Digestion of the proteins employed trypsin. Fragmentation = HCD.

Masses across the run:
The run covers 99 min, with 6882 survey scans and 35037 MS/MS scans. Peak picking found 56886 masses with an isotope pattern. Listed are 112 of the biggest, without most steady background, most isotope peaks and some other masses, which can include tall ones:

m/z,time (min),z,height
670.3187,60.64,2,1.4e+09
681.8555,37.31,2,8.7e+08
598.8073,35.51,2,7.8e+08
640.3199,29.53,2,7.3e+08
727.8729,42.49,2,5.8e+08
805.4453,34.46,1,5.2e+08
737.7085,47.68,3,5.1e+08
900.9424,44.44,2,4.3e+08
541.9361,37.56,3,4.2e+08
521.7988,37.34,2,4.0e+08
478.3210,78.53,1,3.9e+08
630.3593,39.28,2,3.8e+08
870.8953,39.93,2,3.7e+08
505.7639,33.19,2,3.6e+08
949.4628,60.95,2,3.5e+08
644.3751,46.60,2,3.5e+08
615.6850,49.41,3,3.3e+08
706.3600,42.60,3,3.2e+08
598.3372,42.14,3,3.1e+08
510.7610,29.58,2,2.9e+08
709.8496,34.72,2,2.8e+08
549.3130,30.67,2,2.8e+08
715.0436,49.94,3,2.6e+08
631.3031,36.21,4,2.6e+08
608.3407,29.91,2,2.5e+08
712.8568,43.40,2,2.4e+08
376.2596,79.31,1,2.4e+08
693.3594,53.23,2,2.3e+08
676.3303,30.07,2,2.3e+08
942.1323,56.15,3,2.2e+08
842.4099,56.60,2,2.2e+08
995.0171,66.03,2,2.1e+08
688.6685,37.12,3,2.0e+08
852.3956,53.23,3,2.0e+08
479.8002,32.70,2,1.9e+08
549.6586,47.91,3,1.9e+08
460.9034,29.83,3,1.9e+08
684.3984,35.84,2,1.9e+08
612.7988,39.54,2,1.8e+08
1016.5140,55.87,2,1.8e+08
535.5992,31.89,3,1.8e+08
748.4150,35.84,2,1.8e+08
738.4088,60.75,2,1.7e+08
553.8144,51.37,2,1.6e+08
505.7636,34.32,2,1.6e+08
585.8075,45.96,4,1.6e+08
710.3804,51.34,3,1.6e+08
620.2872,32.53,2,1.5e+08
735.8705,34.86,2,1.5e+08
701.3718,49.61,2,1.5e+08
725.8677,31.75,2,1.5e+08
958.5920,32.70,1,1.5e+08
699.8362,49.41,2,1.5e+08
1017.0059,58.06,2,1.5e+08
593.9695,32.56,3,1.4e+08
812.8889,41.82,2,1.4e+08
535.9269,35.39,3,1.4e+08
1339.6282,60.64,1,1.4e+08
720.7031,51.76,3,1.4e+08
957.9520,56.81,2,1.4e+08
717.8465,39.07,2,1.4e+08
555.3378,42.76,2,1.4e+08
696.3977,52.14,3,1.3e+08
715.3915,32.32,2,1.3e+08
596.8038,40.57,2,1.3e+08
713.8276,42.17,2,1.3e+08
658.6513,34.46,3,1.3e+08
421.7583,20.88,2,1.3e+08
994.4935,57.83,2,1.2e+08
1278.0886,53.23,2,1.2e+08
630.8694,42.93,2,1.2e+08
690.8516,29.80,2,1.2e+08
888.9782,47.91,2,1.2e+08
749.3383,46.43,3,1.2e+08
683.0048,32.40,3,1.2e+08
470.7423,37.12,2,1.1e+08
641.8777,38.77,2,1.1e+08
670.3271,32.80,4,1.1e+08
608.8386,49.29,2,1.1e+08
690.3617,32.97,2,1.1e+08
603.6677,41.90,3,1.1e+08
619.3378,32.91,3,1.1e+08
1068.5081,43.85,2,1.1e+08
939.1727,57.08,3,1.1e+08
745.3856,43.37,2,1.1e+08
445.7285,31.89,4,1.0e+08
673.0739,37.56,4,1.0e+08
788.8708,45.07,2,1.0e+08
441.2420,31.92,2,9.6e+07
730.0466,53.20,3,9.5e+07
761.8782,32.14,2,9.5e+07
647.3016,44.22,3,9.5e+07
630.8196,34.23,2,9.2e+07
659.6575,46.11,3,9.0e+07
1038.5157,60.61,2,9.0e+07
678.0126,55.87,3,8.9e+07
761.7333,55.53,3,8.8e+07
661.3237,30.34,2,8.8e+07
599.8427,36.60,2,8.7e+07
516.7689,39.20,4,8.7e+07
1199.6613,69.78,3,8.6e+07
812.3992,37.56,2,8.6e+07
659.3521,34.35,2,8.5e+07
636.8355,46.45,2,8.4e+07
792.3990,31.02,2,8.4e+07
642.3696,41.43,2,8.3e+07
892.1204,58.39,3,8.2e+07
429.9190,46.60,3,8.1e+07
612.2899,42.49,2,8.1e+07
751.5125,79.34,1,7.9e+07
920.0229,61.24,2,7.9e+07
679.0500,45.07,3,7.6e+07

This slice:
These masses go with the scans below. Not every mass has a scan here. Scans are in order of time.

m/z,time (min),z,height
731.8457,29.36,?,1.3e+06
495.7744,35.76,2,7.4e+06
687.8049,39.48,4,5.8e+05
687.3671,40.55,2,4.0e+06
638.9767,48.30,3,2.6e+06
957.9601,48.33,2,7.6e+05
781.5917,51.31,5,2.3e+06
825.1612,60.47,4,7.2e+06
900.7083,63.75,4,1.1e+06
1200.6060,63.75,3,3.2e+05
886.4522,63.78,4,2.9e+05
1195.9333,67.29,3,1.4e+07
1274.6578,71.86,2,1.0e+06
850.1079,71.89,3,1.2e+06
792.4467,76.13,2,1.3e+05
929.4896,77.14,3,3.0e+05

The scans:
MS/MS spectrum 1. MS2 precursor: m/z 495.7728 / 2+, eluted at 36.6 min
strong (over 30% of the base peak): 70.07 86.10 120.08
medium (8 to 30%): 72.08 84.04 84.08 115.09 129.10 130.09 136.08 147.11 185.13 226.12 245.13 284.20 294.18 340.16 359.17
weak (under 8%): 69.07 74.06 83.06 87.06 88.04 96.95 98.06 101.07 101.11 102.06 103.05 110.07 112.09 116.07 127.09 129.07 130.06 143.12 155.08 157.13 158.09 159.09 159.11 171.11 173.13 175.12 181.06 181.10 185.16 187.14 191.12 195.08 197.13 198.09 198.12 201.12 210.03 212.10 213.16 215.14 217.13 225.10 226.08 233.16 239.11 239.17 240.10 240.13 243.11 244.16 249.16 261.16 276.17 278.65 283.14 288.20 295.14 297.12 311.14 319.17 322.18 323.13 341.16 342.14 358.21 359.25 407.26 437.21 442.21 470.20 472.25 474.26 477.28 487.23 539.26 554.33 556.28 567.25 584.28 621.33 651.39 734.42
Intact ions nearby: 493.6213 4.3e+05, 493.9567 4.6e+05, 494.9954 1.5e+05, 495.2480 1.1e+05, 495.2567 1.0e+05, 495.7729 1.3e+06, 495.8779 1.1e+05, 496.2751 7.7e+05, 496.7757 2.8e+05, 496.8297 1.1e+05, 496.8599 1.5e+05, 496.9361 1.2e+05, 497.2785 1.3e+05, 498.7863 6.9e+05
Fragment matches: 175.12 -> y1; 288.20 -> y2; 359.25 -> y3; 474.26 -> y4; 621.33 -> y5; 734.42 -> y6; 158.09 -> y1-NH3; 239.11 -> b2-H2O; 240.10 -> b2-NH3; 101.07 -> a1; 84.04 -> Q-NH3 immonium; 86.10 -> L/I immonium; 88.04 -> D immonium; 112.09 -> R-NH3 immonium; 120.08 -> F immonium
Possible sequences:
#1 QQLFDALR (confidence 0.75)

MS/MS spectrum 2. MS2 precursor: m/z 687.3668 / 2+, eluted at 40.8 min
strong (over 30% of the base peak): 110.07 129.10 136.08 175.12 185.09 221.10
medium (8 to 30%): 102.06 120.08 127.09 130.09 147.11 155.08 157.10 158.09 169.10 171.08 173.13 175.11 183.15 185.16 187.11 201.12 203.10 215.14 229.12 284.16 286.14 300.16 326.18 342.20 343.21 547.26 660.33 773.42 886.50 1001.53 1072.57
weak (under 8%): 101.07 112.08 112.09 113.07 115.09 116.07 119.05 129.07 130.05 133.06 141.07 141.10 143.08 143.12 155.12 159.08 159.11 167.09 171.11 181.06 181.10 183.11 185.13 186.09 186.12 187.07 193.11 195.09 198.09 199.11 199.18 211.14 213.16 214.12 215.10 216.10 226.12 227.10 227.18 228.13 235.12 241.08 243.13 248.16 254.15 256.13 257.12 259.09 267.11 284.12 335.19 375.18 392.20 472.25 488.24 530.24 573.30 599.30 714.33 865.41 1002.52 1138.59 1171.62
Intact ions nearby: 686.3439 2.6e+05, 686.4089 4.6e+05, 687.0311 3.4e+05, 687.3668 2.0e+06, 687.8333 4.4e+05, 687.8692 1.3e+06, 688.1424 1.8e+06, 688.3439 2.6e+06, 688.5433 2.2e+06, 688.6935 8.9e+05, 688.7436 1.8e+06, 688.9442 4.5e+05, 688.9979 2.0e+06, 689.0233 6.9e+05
Fragment matches: 175.12 -> y1; 343.21 -> y3; 472.25 -> y4; 573.30 -> y5; 660.33 -> y6; 773.42 -> y7; 886.50 -> y8; 1001.53 -> y9; 1072.57 -> y10; 1171.62 -> y11; 203.10 -> b2; 488.24 -> b5; 158.09 -> y1-NH3; 326.18 -> y3-NH3; 185.09 -> b2-H2O; 284.16 -> b3-H2O; 175.11 -> a2; 286.14 -> int(VAD); 300.16 -> int(ADL); 342.20 -> int(DLI); 102.06 -> E immonium; 112.09 -> R-NH3 immonium
Possible sequences:
#1 TTVADLISTEPAR (confidence 0.99)

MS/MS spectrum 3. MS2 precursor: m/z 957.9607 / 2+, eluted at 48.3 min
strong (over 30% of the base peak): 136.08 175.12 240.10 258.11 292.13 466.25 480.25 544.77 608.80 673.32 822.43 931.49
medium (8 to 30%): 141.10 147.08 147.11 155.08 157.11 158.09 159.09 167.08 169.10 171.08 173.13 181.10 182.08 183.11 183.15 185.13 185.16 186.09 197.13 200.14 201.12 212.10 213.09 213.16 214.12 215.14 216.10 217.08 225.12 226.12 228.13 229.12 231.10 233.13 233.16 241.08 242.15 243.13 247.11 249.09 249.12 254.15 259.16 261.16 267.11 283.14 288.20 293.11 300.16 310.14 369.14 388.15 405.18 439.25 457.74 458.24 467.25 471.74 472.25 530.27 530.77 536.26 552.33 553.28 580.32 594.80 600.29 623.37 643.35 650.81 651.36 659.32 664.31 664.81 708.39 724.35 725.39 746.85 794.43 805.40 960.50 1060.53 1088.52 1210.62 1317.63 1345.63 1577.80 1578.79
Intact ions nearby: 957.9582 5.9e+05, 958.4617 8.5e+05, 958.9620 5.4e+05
Fragment matches: 182.08 -> y1; 310.14 -> y2; 467.25 -> b3; 580.32 -> b4; 651.36 -> b5; 708.39 -> b6; 822.43 -> b7; 480.25 -> b8++; 1088.52 -> b9; 544.77 -> b9++; 608.80 -> b10++; 1345.63 -> b11; 673.32 -> b11++; 746.85 -> b12++; 292.13 -> y2-H2O; 293.11 -> y2-NH3; 805.40 -> b7-NH3; 471.74 -> b8-NH3++; 536.26 -> b9-NH3++; 600.29 -> b10-NH3++; 664.31 -> b11-H2O++; 664.81 -> b11-NH3++; 439.25 -> a3; 552.33 -> a4; 623.37 -> a5; 794.43 -> a7; 1060.53 -> a9; 1317.63 -> a11; 242.15 -> int(LAG); 405.18 -> int(QEF); 136.08 -> Y immonium
Possible sequences:
#1 RFYLAGNHEQEFLQY (confidence 0.99)

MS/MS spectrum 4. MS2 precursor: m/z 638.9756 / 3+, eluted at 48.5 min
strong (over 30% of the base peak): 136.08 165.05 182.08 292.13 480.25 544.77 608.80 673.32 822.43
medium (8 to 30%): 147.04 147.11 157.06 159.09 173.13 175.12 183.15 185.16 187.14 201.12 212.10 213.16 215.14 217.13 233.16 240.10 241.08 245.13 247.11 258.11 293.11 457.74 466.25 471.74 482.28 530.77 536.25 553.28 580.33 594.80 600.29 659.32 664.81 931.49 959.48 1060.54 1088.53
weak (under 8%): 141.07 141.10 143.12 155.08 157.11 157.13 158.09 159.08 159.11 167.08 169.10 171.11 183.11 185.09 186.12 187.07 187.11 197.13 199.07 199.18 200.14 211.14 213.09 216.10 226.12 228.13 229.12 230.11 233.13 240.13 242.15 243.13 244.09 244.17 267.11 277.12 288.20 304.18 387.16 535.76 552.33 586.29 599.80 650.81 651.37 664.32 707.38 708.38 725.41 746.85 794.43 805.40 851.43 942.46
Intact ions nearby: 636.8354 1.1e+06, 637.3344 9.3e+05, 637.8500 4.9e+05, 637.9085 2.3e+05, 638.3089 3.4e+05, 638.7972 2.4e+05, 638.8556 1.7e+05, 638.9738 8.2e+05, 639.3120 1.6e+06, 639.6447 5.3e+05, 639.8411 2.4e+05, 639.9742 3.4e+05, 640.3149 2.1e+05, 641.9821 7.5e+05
Same neutral mass as scan 3, at another charge and at about the same time. Recurring here: scan 3's b7, b8++, b9, b9++, b10++, b11++, b12++ and y1.
Fragment matches: 182.08 -> y1; 304.18 -> b2; 580.33 -> b4; 708.38 -> b6; 822.43 -> b7; 959.48 -> b8; 480.25 -> b8++; 1088.53 -> b9; 544.77 -> b9++; 608.80 -> b10++; 673.32 -> b11++; 746.85 -> b12++; 292.13 -> y2-H2O; 293.11 -> y2-NH3; 805.40 -> b7-NH3; 942.46 -> b8-NH3; 471.74 -> b8-NH3++; 535.76 -> b9-H2O++; 536.25 -> b9-NH3++; 599.80 -> b10-H2O++; 600.29 -> b10-NH3++; 664.32 -> b11-H2O++; 664.81 -> b11-NH3++; 552.33 -> a4; 794.43 -> a7; 931.49 -> a8; 1060.54 -> a9; 230.11 -> int(EQ-CO); 240.10 -> int(EQ-H2O); 242.15 -> int(LQ); 258.11 -> int(EQ); 267.11 -> int(HE); 277.12 -> int(EF); 136.08 -> Y immonium
Possible sequences:
#1 RFYLAGNHEQEFLQY (confidence 0.99)

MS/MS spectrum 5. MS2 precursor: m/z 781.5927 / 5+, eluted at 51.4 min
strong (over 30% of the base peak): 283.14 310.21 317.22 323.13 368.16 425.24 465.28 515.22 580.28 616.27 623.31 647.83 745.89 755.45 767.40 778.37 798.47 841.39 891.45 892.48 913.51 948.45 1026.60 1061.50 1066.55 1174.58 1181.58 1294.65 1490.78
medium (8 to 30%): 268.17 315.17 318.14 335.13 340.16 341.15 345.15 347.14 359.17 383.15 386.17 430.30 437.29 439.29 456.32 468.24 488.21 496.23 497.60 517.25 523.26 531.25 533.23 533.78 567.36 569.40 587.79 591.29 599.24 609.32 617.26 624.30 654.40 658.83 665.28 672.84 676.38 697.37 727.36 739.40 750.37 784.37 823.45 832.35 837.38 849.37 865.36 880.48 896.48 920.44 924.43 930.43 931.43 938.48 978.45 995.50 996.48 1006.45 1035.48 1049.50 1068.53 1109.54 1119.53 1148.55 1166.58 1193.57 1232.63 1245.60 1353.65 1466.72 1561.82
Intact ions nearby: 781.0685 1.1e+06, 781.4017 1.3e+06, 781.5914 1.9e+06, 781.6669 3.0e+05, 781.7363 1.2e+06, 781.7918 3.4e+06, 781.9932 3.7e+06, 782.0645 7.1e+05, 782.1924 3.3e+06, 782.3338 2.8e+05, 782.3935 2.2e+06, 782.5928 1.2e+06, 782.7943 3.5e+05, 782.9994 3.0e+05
Fragment matches: 317.22 -> y3; 430.30 -> y4; 567.36 -> y5; 654.40 -> y6; 755.45 -> y7; 1066.55 -> y9; 533.78 -> y9++; 1181.58 -> y10; 591.29 -> y10++; 1294.65 -> y11; 647.83 -> y11++; 697.37 -> y12++; 1490.78 -> y13; 745.89 -> y13++; 497.60 -> y13+++; 1561.82 -> y14; 891.45 -> y16++; 386.17 -> b4; 533.23 -> b5; 849.37 -> b8; 948.45 -> b9; 368.16 -> b4-H2O; 515.22 -> b5-H2O; 616.27 -> b6-H2O; 617.26 -> b6-NH3; 832.35 -> b8-NH3; 930.43 -> b9-H2O; 996.48 -> b19-NH3++; 920.44 -> a9; 268.17 -> int(APV); 283.14 -> int(PGQ); 310.21 -> int(PVL); 315.17 -> int(SQV); 335.13 -> int(NGY); 359.17 -> int(IMN); 383.15 -> int(MNH); 425.24 -> int(PVLD); 931.43 -> b9-H2O isotope
Possible sequences:
#1 EAANFTSQVIIMNHPGQIGNGYAPVLDC[Propionamide]HTSHIAVK (confidence 0.70)

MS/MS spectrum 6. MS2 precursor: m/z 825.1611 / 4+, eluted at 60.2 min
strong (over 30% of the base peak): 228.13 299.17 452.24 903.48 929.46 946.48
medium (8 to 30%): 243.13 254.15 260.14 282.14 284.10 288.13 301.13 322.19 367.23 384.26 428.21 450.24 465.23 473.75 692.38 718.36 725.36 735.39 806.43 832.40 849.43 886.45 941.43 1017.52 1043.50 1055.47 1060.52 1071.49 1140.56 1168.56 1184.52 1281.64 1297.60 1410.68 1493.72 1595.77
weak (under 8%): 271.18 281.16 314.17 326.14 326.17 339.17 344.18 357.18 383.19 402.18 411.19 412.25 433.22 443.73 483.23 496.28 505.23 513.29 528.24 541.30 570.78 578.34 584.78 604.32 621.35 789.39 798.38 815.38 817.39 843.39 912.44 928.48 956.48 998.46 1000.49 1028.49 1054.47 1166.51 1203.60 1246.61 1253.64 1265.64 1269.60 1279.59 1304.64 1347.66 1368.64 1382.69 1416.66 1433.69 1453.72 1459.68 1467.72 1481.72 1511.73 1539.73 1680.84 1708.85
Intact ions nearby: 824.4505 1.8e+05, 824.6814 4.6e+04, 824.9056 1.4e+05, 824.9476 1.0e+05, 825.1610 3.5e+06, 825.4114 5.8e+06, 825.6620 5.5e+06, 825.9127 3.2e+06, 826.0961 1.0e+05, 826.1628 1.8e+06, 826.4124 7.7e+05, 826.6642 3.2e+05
Fragment matches: no ion series assigned
Possible sequences: none found

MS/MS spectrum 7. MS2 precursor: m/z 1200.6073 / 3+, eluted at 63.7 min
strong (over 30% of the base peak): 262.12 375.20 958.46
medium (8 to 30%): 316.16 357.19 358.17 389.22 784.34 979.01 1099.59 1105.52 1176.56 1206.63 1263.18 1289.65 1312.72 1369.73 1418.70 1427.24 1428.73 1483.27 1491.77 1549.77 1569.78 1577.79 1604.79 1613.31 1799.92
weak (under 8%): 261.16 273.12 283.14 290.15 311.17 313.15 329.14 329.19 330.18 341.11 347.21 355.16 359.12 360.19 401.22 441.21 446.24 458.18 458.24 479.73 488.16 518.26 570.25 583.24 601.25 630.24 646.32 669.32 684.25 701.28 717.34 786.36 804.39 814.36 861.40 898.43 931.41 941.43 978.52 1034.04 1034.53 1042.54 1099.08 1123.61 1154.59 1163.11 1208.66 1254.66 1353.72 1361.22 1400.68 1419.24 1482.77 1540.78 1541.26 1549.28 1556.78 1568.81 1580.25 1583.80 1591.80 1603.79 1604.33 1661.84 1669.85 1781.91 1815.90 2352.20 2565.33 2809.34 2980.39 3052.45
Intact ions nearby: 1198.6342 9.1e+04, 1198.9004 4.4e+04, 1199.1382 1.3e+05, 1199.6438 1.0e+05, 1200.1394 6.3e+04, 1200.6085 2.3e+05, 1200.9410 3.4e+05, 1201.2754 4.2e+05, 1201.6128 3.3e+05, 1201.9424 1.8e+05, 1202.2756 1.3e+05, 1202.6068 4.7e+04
Fragment matches: 290.15 -> y2; 389.22 -> y3; 518.26 -> y4; 646.32 -> y5; 804.39 -> y7; 861.40 -> y8; 958.46 -> y9; 479.73 -> y9++; 1105.52 -> y10; 1176.56 -> y11; 1289.65 -> y12; 1418.70 -> y13; 1603.79 -> y14; 1799.92 -> y16; 978.52 -> y17++; 1042.54 -> y18++; 1099.08 -> y19++; 1163.11 -> y20++; 1206.63 -> y21++; 1263.18 -> y22++; 1312.72 -> y23++; 1369.73 -> y24++; 1427.24 -> y25++; 1491.77 -> y26++; 1549.28 -> y27++; 1577.79 -> y28++; 1613.31 -> y29++; 1669.85 -> y30++; 262.12 -> b2; 375.20 -> b3; 446.24 -> b4; 273.12 -> y2-NH3; 786.36 -> y7-H2O; 941.43 -> y9-NH3; 1400.68 -> y13-H2O; 1781.91 -> y16-H2O; 1034.04 -> y18-NH3++; 1154.59 -> y20-NH3++; 1254.66 -> y22-NH3++; 1482.77 -> y26-H2O++; 1483.27 -> y26-NH3++; 1604.79 -> y29-NH3++; 357.19 -> b3-H2O; 358.17 -> b3-NH3; 601.25 -> b6-NH3; 1361.22 -> b24-H2O++; 347.21 -> a3; 261.16 -> int(FL); 313.15 -> int(PGSA); 316.16 -> int(AFP); 329.14 -> int(DNV); 341.11 -> int(EDN-H2O); 359.12 -> int(EDN); 441.21 -> int(PGSAQ); 570.25 -> int(PGSAQE); 979.01 -> y17++ isotope; 1099.59 -> y19++ isotope; 1549.77 -> y27++ isotope
Possible sequences:
#1 NFLAGDEDNVISQIQRPVK[Carbamidomethyl]ELAFPGSAQEVDR (confidence 0.90)

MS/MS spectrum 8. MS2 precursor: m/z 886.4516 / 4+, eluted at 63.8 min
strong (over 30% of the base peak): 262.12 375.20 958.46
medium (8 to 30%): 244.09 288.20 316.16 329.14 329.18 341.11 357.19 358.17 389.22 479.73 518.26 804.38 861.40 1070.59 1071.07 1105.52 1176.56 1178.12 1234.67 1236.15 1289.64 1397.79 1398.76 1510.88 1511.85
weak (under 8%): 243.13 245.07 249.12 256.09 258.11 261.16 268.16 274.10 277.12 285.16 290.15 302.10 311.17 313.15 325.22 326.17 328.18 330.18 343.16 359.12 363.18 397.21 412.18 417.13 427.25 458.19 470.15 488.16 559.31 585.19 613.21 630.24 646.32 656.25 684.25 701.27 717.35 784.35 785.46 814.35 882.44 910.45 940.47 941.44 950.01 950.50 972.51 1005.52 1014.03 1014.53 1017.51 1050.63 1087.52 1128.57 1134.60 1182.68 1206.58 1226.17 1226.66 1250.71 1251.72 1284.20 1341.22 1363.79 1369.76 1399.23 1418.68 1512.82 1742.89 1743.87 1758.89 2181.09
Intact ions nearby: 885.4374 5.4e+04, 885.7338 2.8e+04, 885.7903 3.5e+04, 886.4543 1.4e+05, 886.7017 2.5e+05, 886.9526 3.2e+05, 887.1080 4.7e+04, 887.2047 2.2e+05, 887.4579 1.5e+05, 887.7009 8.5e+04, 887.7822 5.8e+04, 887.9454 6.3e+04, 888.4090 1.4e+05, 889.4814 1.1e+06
Against scan 7, this peptide measures about 57.02 Da lighter. Recurring here: that scan's y7, y8, y9, y9++, y10, y11, y12 and y13. Moved by the same mass, divided by the ion's charge: scan 7's y16 to 1742.89, y17++ to 950.01, y18++ to 1014.03, y19++ to 1070.59, y20++ to 1134.60.
Fragment matches: 290.15 -> y2; 389.22 -> y3; 518.26 -> y4; 646.32 -> y5; 717.35 -> y6; 804.38 -> y7; 861.40 -> y8; 958.46 -> y9; 479.73 -> y9++; 1105.52 -> y10; 1176.56 -> y11; 1289.64 -> y12; 1418.68 -> y13; 1742.89 -> y16; 950.01 -> y17++; 1014.03 -> y18++; 1070.59 -> y19++; 1134.60 -> y20++; 1178.12 -> y21++; 1234.67 -> y22++; 1284.20 -> y23++; 1341.22 -> y24++; 262.12 -> b2; 375.20 -> b3; 941.44 -> y9-NH3; 1087.52 -> y10-H2O; 1005.52 -> y18-NH3++; 357.19 -> b3-H2O; 358.17 -> b3-NH3; 940.47 -> b17-H2O++; 243.13 -> int(EL); 244.09 -> int(AGD); 245.07 -> int(DE); 258.11 -> int(QE); 261.16 -> int(FL); 302.10 -> int(GDE); 311.17 -> int(ISQ-H2O); 313.15 -> int(PGSA); 316.16 -> int(AFP); 325.22 -> int(PVK); 329.14 -> int(DNV); 329.18 -> int(ISQ); 341.11 -> int(EDN-H2O); 359.12 -> int(EDN); 417.13 -> int(GDED); 458.19 -> int(EDNV); 1014.53 -> y18++ isotope
Possible sequences:
#1 NFLAGDEDNVISQIQRPVKELAFPGSAQEVDR (confidence 0.99)

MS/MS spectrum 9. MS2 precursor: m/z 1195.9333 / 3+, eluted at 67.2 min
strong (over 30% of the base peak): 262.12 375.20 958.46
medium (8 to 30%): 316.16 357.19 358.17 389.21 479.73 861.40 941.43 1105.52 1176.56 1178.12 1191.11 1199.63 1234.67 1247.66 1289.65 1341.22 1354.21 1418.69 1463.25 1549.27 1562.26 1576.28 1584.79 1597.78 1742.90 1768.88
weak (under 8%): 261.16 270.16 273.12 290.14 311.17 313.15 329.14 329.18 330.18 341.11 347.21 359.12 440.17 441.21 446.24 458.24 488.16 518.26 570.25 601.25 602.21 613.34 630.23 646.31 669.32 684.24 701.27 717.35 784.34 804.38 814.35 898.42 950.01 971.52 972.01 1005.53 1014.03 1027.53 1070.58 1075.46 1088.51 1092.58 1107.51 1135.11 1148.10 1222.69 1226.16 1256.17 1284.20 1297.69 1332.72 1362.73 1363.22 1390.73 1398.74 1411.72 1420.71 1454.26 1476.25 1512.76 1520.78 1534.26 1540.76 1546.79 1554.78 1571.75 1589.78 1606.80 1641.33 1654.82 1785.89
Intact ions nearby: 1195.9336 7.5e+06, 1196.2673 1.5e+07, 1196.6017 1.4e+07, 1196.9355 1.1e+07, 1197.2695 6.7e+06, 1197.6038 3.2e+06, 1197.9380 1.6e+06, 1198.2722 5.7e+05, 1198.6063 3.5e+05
Fragment matches: no ion series assigned
Possible sequences: unknown

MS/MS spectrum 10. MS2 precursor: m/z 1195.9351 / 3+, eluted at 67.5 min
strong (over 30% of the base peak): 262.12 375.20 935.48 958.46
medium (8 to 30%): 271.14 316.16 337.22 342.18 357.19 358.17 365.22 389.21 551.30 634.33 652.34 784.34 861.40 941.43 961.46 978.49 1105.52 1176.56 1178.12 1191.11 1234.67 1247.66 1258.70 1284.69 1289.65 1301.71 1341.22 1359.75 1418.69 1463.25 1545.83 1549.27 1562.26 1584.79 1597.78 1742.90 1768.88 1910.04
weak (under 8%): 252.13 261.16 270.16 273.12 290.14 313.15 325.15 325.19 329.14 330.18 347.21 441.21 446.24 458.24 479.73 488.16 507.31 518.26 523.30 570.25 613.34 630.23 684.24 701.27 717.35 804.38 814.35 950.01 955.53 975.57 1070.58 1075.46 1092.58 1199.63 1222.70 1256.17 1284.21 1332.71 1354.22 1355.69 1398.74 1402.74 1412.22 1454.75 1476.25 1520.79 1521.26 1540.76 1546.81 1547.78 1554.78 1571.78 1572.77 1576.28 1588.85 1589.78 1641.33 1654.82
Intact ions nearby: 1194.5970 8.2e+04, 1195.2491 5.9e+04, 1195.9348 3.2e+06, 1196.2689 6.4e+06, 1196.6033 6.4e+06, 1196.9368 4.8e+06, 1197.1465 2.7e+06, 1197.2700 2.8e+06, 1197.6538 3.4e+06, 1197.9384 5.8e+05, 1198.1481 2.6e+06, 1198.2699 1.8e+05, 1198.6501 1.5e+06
Fragment matches: no ion series assigned
Possible sequences: unassigned

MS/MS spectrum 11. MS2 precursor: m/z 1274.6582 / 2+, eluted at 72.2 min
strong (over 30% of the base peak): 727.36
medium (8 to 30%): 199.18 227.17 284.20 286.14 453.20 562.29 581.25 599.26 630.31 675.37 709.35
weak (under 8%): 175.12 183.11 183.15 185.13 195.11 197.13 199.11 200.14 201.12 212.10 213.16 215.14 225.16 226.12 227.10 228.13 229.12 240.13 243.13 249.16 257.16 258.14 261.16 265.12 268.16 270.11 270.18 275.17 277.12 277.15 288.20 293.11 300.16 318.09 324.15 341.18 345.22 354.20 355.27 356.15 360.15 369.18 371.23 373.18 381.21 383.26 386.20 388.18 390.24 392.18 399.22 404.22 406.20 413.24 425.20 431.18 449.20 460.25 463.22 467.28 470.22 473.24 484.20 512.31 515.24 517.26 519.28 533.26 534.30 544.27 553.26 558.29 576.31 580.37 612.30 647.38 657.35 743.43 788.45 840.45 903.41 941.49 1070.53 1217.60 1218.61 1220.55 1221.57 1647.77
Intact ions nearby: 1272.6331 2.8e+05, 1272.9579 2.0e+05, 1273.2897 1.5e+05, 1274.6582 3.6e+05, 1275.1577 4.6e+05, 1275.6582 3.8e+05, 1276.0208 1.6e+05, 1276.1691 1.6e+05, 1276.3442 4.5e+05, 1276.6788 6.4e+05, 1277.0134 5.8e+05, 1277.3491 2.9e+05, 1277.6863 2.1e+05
Fragment matches: 275.17 -> y2; 404.22 -> y3; 533.26 -> y4; 630.31 -> y5; 727.36 -> y6; 840.45 -> y7; 941.49 -> y8; 1070.53 -> y9; 1217.60 -> y10; 1647.77 -> y14; 227.17 -> b2; 284.20 -> b3; 383.26 -> b4; 512.31 -> b5; 675.37 -> b6; 788.45 -> b7; 257.16 -> y2-H2O; 258.14 -> y2-NH3; 386.20 -> y3-H2O; 515.24 -> y4-H2O; 612.30 -> y5-H2O; 709.35 -> y6-H2O; 199.18 -> a2; 355.27 -> a4; 647.38 -> a6; 183.11 -> int(IS-H2O); 195.11 -> int(PP); 197.13 -> int(TL-H2O); 199.11 -> int(PE-CO); 201.12 -> int(IS); 215.14 -> int(TL); 227.10 -> int(PE); 229.12 -> int(VE); 249.16 -> int(YI-CO); 261.16 -> int(IF); 265.12 -> int(EY-CO); 270.18 -> int(IGV); 277.12 -> int(FE); 277.15 -> int(YI); 286.14 -> int(GVE); 293.11 -> int(EY); 318.09 -> int(SDD); 324.15 -> int(PPE); 356.15 -> int(PEE); 388.18 -> int(EYI-H2O); 390.24 -> int(YII); 392.18 -> int(VEY); 399.22 -> int(IGVE); 406.20 -> int(EYI); 431.18 -> int(ISDD); 449.20 -> int(GVEY); 453.20 -> int(PPEE); 484.20 -> int(PEEQ); 519.28 -> int(EYII); 581.25 -> int(PPEEQ); 1218.61 -> y10 isotope
Possible sequences:
#1 LIGVEYIISDDIFETLPPEEQK (confidence 0.99)

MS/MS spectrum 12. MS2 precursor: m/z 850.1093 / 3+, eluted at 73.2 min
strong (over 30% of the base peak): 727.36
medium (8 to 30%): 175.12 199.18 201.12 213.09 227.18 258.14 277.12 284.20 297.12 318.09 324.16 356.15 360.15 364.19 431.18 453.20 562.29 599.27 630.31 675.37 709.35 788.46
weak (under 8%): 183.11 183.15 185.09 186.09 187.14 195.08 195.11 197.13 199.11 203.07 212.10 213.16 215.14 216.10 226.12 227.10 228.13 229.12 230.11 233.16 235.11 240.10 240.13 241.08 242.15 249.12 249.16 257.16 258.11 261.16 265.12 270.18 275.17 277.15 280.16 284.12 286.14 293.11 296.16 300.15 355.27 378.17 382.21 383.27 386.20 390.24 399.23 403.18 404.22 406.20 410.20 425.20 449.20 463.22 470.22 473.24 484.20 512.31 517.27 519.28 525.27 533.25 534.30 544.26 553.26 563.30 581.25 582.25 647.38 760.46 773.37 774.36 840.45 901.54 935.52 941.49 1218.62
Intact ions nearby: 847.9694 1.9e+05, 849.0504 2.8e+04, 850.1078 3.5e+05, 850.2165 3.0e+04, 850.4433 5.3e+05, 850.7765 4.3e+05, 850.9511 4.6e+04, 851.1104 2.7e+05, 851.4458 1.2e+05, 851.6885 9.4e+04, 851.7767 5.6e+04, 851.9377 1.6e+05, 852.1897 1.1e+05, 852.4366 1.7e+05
Same neutral mass as scan 11, in a different charge state. Recurring here: that scan's b7, y2, y3, y4, y5, y6, y7 and y8.
Fragment matches: 275.17 -> y2; 404.22 -> y3; 533.25 -> y4; 630.31 -> y5; 727.36 -> y6; 364.19 -> y6++; 840.45 -> y7; 941.49 -> y8; 227.18 -> b2; 284.20 -> b3; 383.27 -> b4; 512.31 -> b5; 675.37 -> b6; 788.46 -> b7; 901.54 -> b8; 1218.62 -> b11; 257.16 -> y2-H2O; 258.14 -> y2-NH3; 386.20 -> y3-H2O; 709.35 -> y6-H2O; 199.18 -> a2; 355.27 -> a4; 647.38 -> a6; 760.46 -> a7; 270.18 -> int(IGV); 286.14 -> int(GVE); 318.09 -> int(SDD); 324.16 -> int(PPE); 356.15 -> int(PEE); 360.15 -> int(FET-H2O); 378.17 -> int(FET); 390.24 -> int(YII); 399.23 -> int(IGVE); 406.20 -> int(EYI); 431.18 -> int(ISDD); 449.20 -> int(GVEY); 453.20 -> int(PPEE); 484.20 -> int(PEEQ); 519.28 -> int(EYII); 581.25 -> int(PPEEQ)
Possible sequences:
#1 LIGVEYIISDDIFETLPPEEQK (confidence 0.99)

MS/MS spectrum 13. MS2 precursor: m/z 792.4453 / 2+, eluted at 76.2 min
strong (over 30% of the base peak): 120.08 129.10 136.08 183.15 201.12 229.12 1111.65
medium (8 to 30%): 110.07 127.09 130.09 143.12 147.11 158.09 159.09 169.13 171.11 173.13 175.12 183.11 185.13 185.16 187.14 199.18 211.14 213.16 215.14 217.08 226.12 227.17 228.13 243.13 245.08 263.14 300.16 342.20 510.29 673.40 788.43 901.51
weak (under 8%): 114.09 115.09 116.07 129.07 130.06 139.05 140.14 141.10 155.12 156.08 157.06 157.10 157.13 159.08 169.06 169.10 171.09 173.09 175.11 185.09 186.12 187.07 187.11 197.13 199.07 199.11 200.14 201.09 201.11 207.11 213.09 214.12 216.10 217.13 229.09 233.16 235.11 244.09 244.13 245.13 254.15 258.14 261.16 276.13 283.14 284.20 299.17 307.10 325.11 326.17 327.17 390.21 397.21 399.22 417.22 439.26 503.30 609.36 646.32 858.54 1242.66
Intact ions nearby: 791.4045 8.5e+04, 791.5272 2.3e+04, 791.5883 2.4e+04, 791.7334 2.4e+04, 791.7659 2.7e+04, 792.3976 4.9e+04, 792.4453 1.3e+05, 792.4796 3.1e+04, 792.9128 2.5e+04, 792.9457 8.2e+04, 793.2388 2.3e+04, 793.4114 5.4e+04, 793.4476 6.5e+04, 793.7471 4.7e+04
Fragment matches: 175.12 -> y1; 390.21 -> y4; 503.30 -> y5; 673.40 -> y7; 788.43 -> y8; 901.51 -> y9; 1111.65 -> y11; 229.12 -> b2; 342.20 -> b3; 158.09 -> y1-NH3; 201.12 -> a2; 216.10 -> int(TGG); 284.20 -> int(AVL); 300.16 -> int(IDA); 399.22 -> int(IDAV); 439.26 -> int(PIID); 510.29 -> int(PIIDA); 609.36 -> int(PIIDAV)
Possible sequences:
#1 DILMPIIDAVLTGGR (confidence 0.99)

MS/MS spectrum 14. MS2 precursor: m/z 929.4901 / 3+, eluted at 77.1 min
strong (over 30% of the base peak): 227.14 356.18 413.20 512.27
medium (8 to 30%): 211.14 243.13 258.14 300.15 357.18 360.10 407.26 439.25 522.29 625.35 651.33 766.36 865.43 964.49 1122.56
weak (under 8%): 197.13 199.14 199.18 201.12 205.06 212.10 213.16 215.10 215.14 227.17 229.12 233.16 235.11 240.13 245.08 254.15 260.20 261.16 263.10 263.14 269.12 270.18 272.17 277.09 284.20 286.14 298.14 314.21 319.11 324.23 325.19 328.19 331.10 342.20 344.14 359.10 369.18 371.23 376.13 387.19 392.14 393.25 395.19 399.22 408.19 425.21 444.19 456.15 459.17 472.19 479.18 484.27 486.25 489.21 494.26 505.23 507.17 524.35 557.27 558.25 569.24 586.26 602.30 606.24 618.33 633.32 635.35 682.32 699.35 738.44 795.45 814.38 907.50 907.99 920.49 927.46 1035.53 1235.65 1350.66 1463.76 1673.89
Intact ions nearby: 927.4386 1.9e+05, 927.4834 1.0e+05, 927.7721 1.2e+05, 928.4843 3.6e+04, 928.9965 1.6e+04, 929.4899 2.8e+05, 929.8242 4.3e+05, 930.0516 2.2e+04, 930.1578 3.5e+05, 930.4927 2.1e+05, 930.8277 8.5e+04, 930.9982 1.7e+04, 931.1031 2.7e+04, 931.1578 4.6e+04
Fragment matches: 260.20 -> y2; 407.26 -> y3; 522.29 -> y4; 651.33 -> y5; 766.36 -> y6; 865.43 -> y7; 964.49 -> y8; 1035.53 -> y9; 1122.56 -> y10; 1235.65 -> y11; 618.33 -> y11++; 1350.66 -> y12; 1463.76 -> y13; 1673.89 -> y15; 227.14 -> b2; 356.18 -> b3; 413.20 -> b4; 512.27 -> b5; 625.35 -> b6; 738.44 -> b7; 795.45 -> b8; 633.32 -> y5-H2O; 395.19 -> b4-H2O; 494.26 -> b5-H2O; 199.14 -> a2; 328.19 -> a3; 484.27 -> a5; 199.18 -> int(LL-CO); 201.12 -> int(IS); 205.06 -> int(GM[Oxidation]); 211.14 -> int(PL); 212.10 -> int(NP); 213.16 -> int(VL); 215.10 -> int(VD); 215.14 -> int(LE-CO); 227.17 -> int(LL); 229.12 -> int(LD); 233.16 -> int(FL-CO); 235.11 -> int(DF-CO); 240.13 -> int(SAV-H2O); 243.13 -> int(LE); 245.08 -> int(DE); 258.14 -> int(SAV); 261.16 -> int(FL); 263.10 -> int(DF); 269.12 -> int(GNP); 270.18 -> int(GVL); 284.20 -> int(LLG); 286.14 -> int(EGV); 300.15 -> int(LEG); 319.11 -> int(M[Oxidation]GN); 324.23 -> int(PLL); 325.19 -> int(NPL); 342.20 -> int(LLD); 344.14 -> int(VDE); 360.10 -> int(DED); 371.23 -> int(ISAV); 376.13 -> int(GM[Oxidation]GN); 387.19 -> int(DISA); 392.14 -> int(EDF); 399.22 -> int(LEGV); 439.25 -> int(PLLD); 459.17 -> int(VDED); 507.17 -> int(DEDF)
Possible sequences:
#1 [Acetyl]-ALEGVLLGM[Oxidation]GNPLLDISAVVDEDFLK (confidence 0.99)

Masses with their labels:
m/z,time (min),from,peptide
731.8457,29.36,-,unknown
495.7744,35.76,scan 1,QQLFDALR (uncertain)
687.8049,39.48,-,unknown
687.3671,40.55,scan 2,TTVADLISTEPAR
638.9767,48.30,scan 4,RFYLAGNHEQEFLQY
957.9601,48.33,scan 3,RFYLAGNHEQEFLQY
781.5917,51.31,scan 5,EAANFTSQVIIMNHPGQIGNGYAPVLDC[Propionamide]HTSHIAVK (uncertain)
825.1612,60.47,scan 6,unknown
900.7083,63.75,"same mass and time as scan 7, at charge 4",NFLAGDEDNVISQIQRPVK[Carbamidomethyl]ELAFPGSAQEVDR
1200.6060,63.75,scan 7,NFLAGDEDNVISQIQRPVK[Carbamidomethyl]ELAFPGSAQEVDR
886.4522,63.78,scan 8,NFLAGDEDNVISQIQRPVKELAFPGSAQEVDR
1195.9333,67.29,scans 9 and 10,unknown
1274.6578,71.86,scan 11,LIGVEYIISDDIFETLPPEEQK
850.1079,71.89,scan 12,LIGVEYIISDDIFETLPPEEQK
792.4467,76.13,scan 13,DILMPIIDAVLTGGR
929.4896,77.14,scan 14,[Acetyl]-ALEGVLLGM[Oxidation]GNPLLDISAVVDEDFLK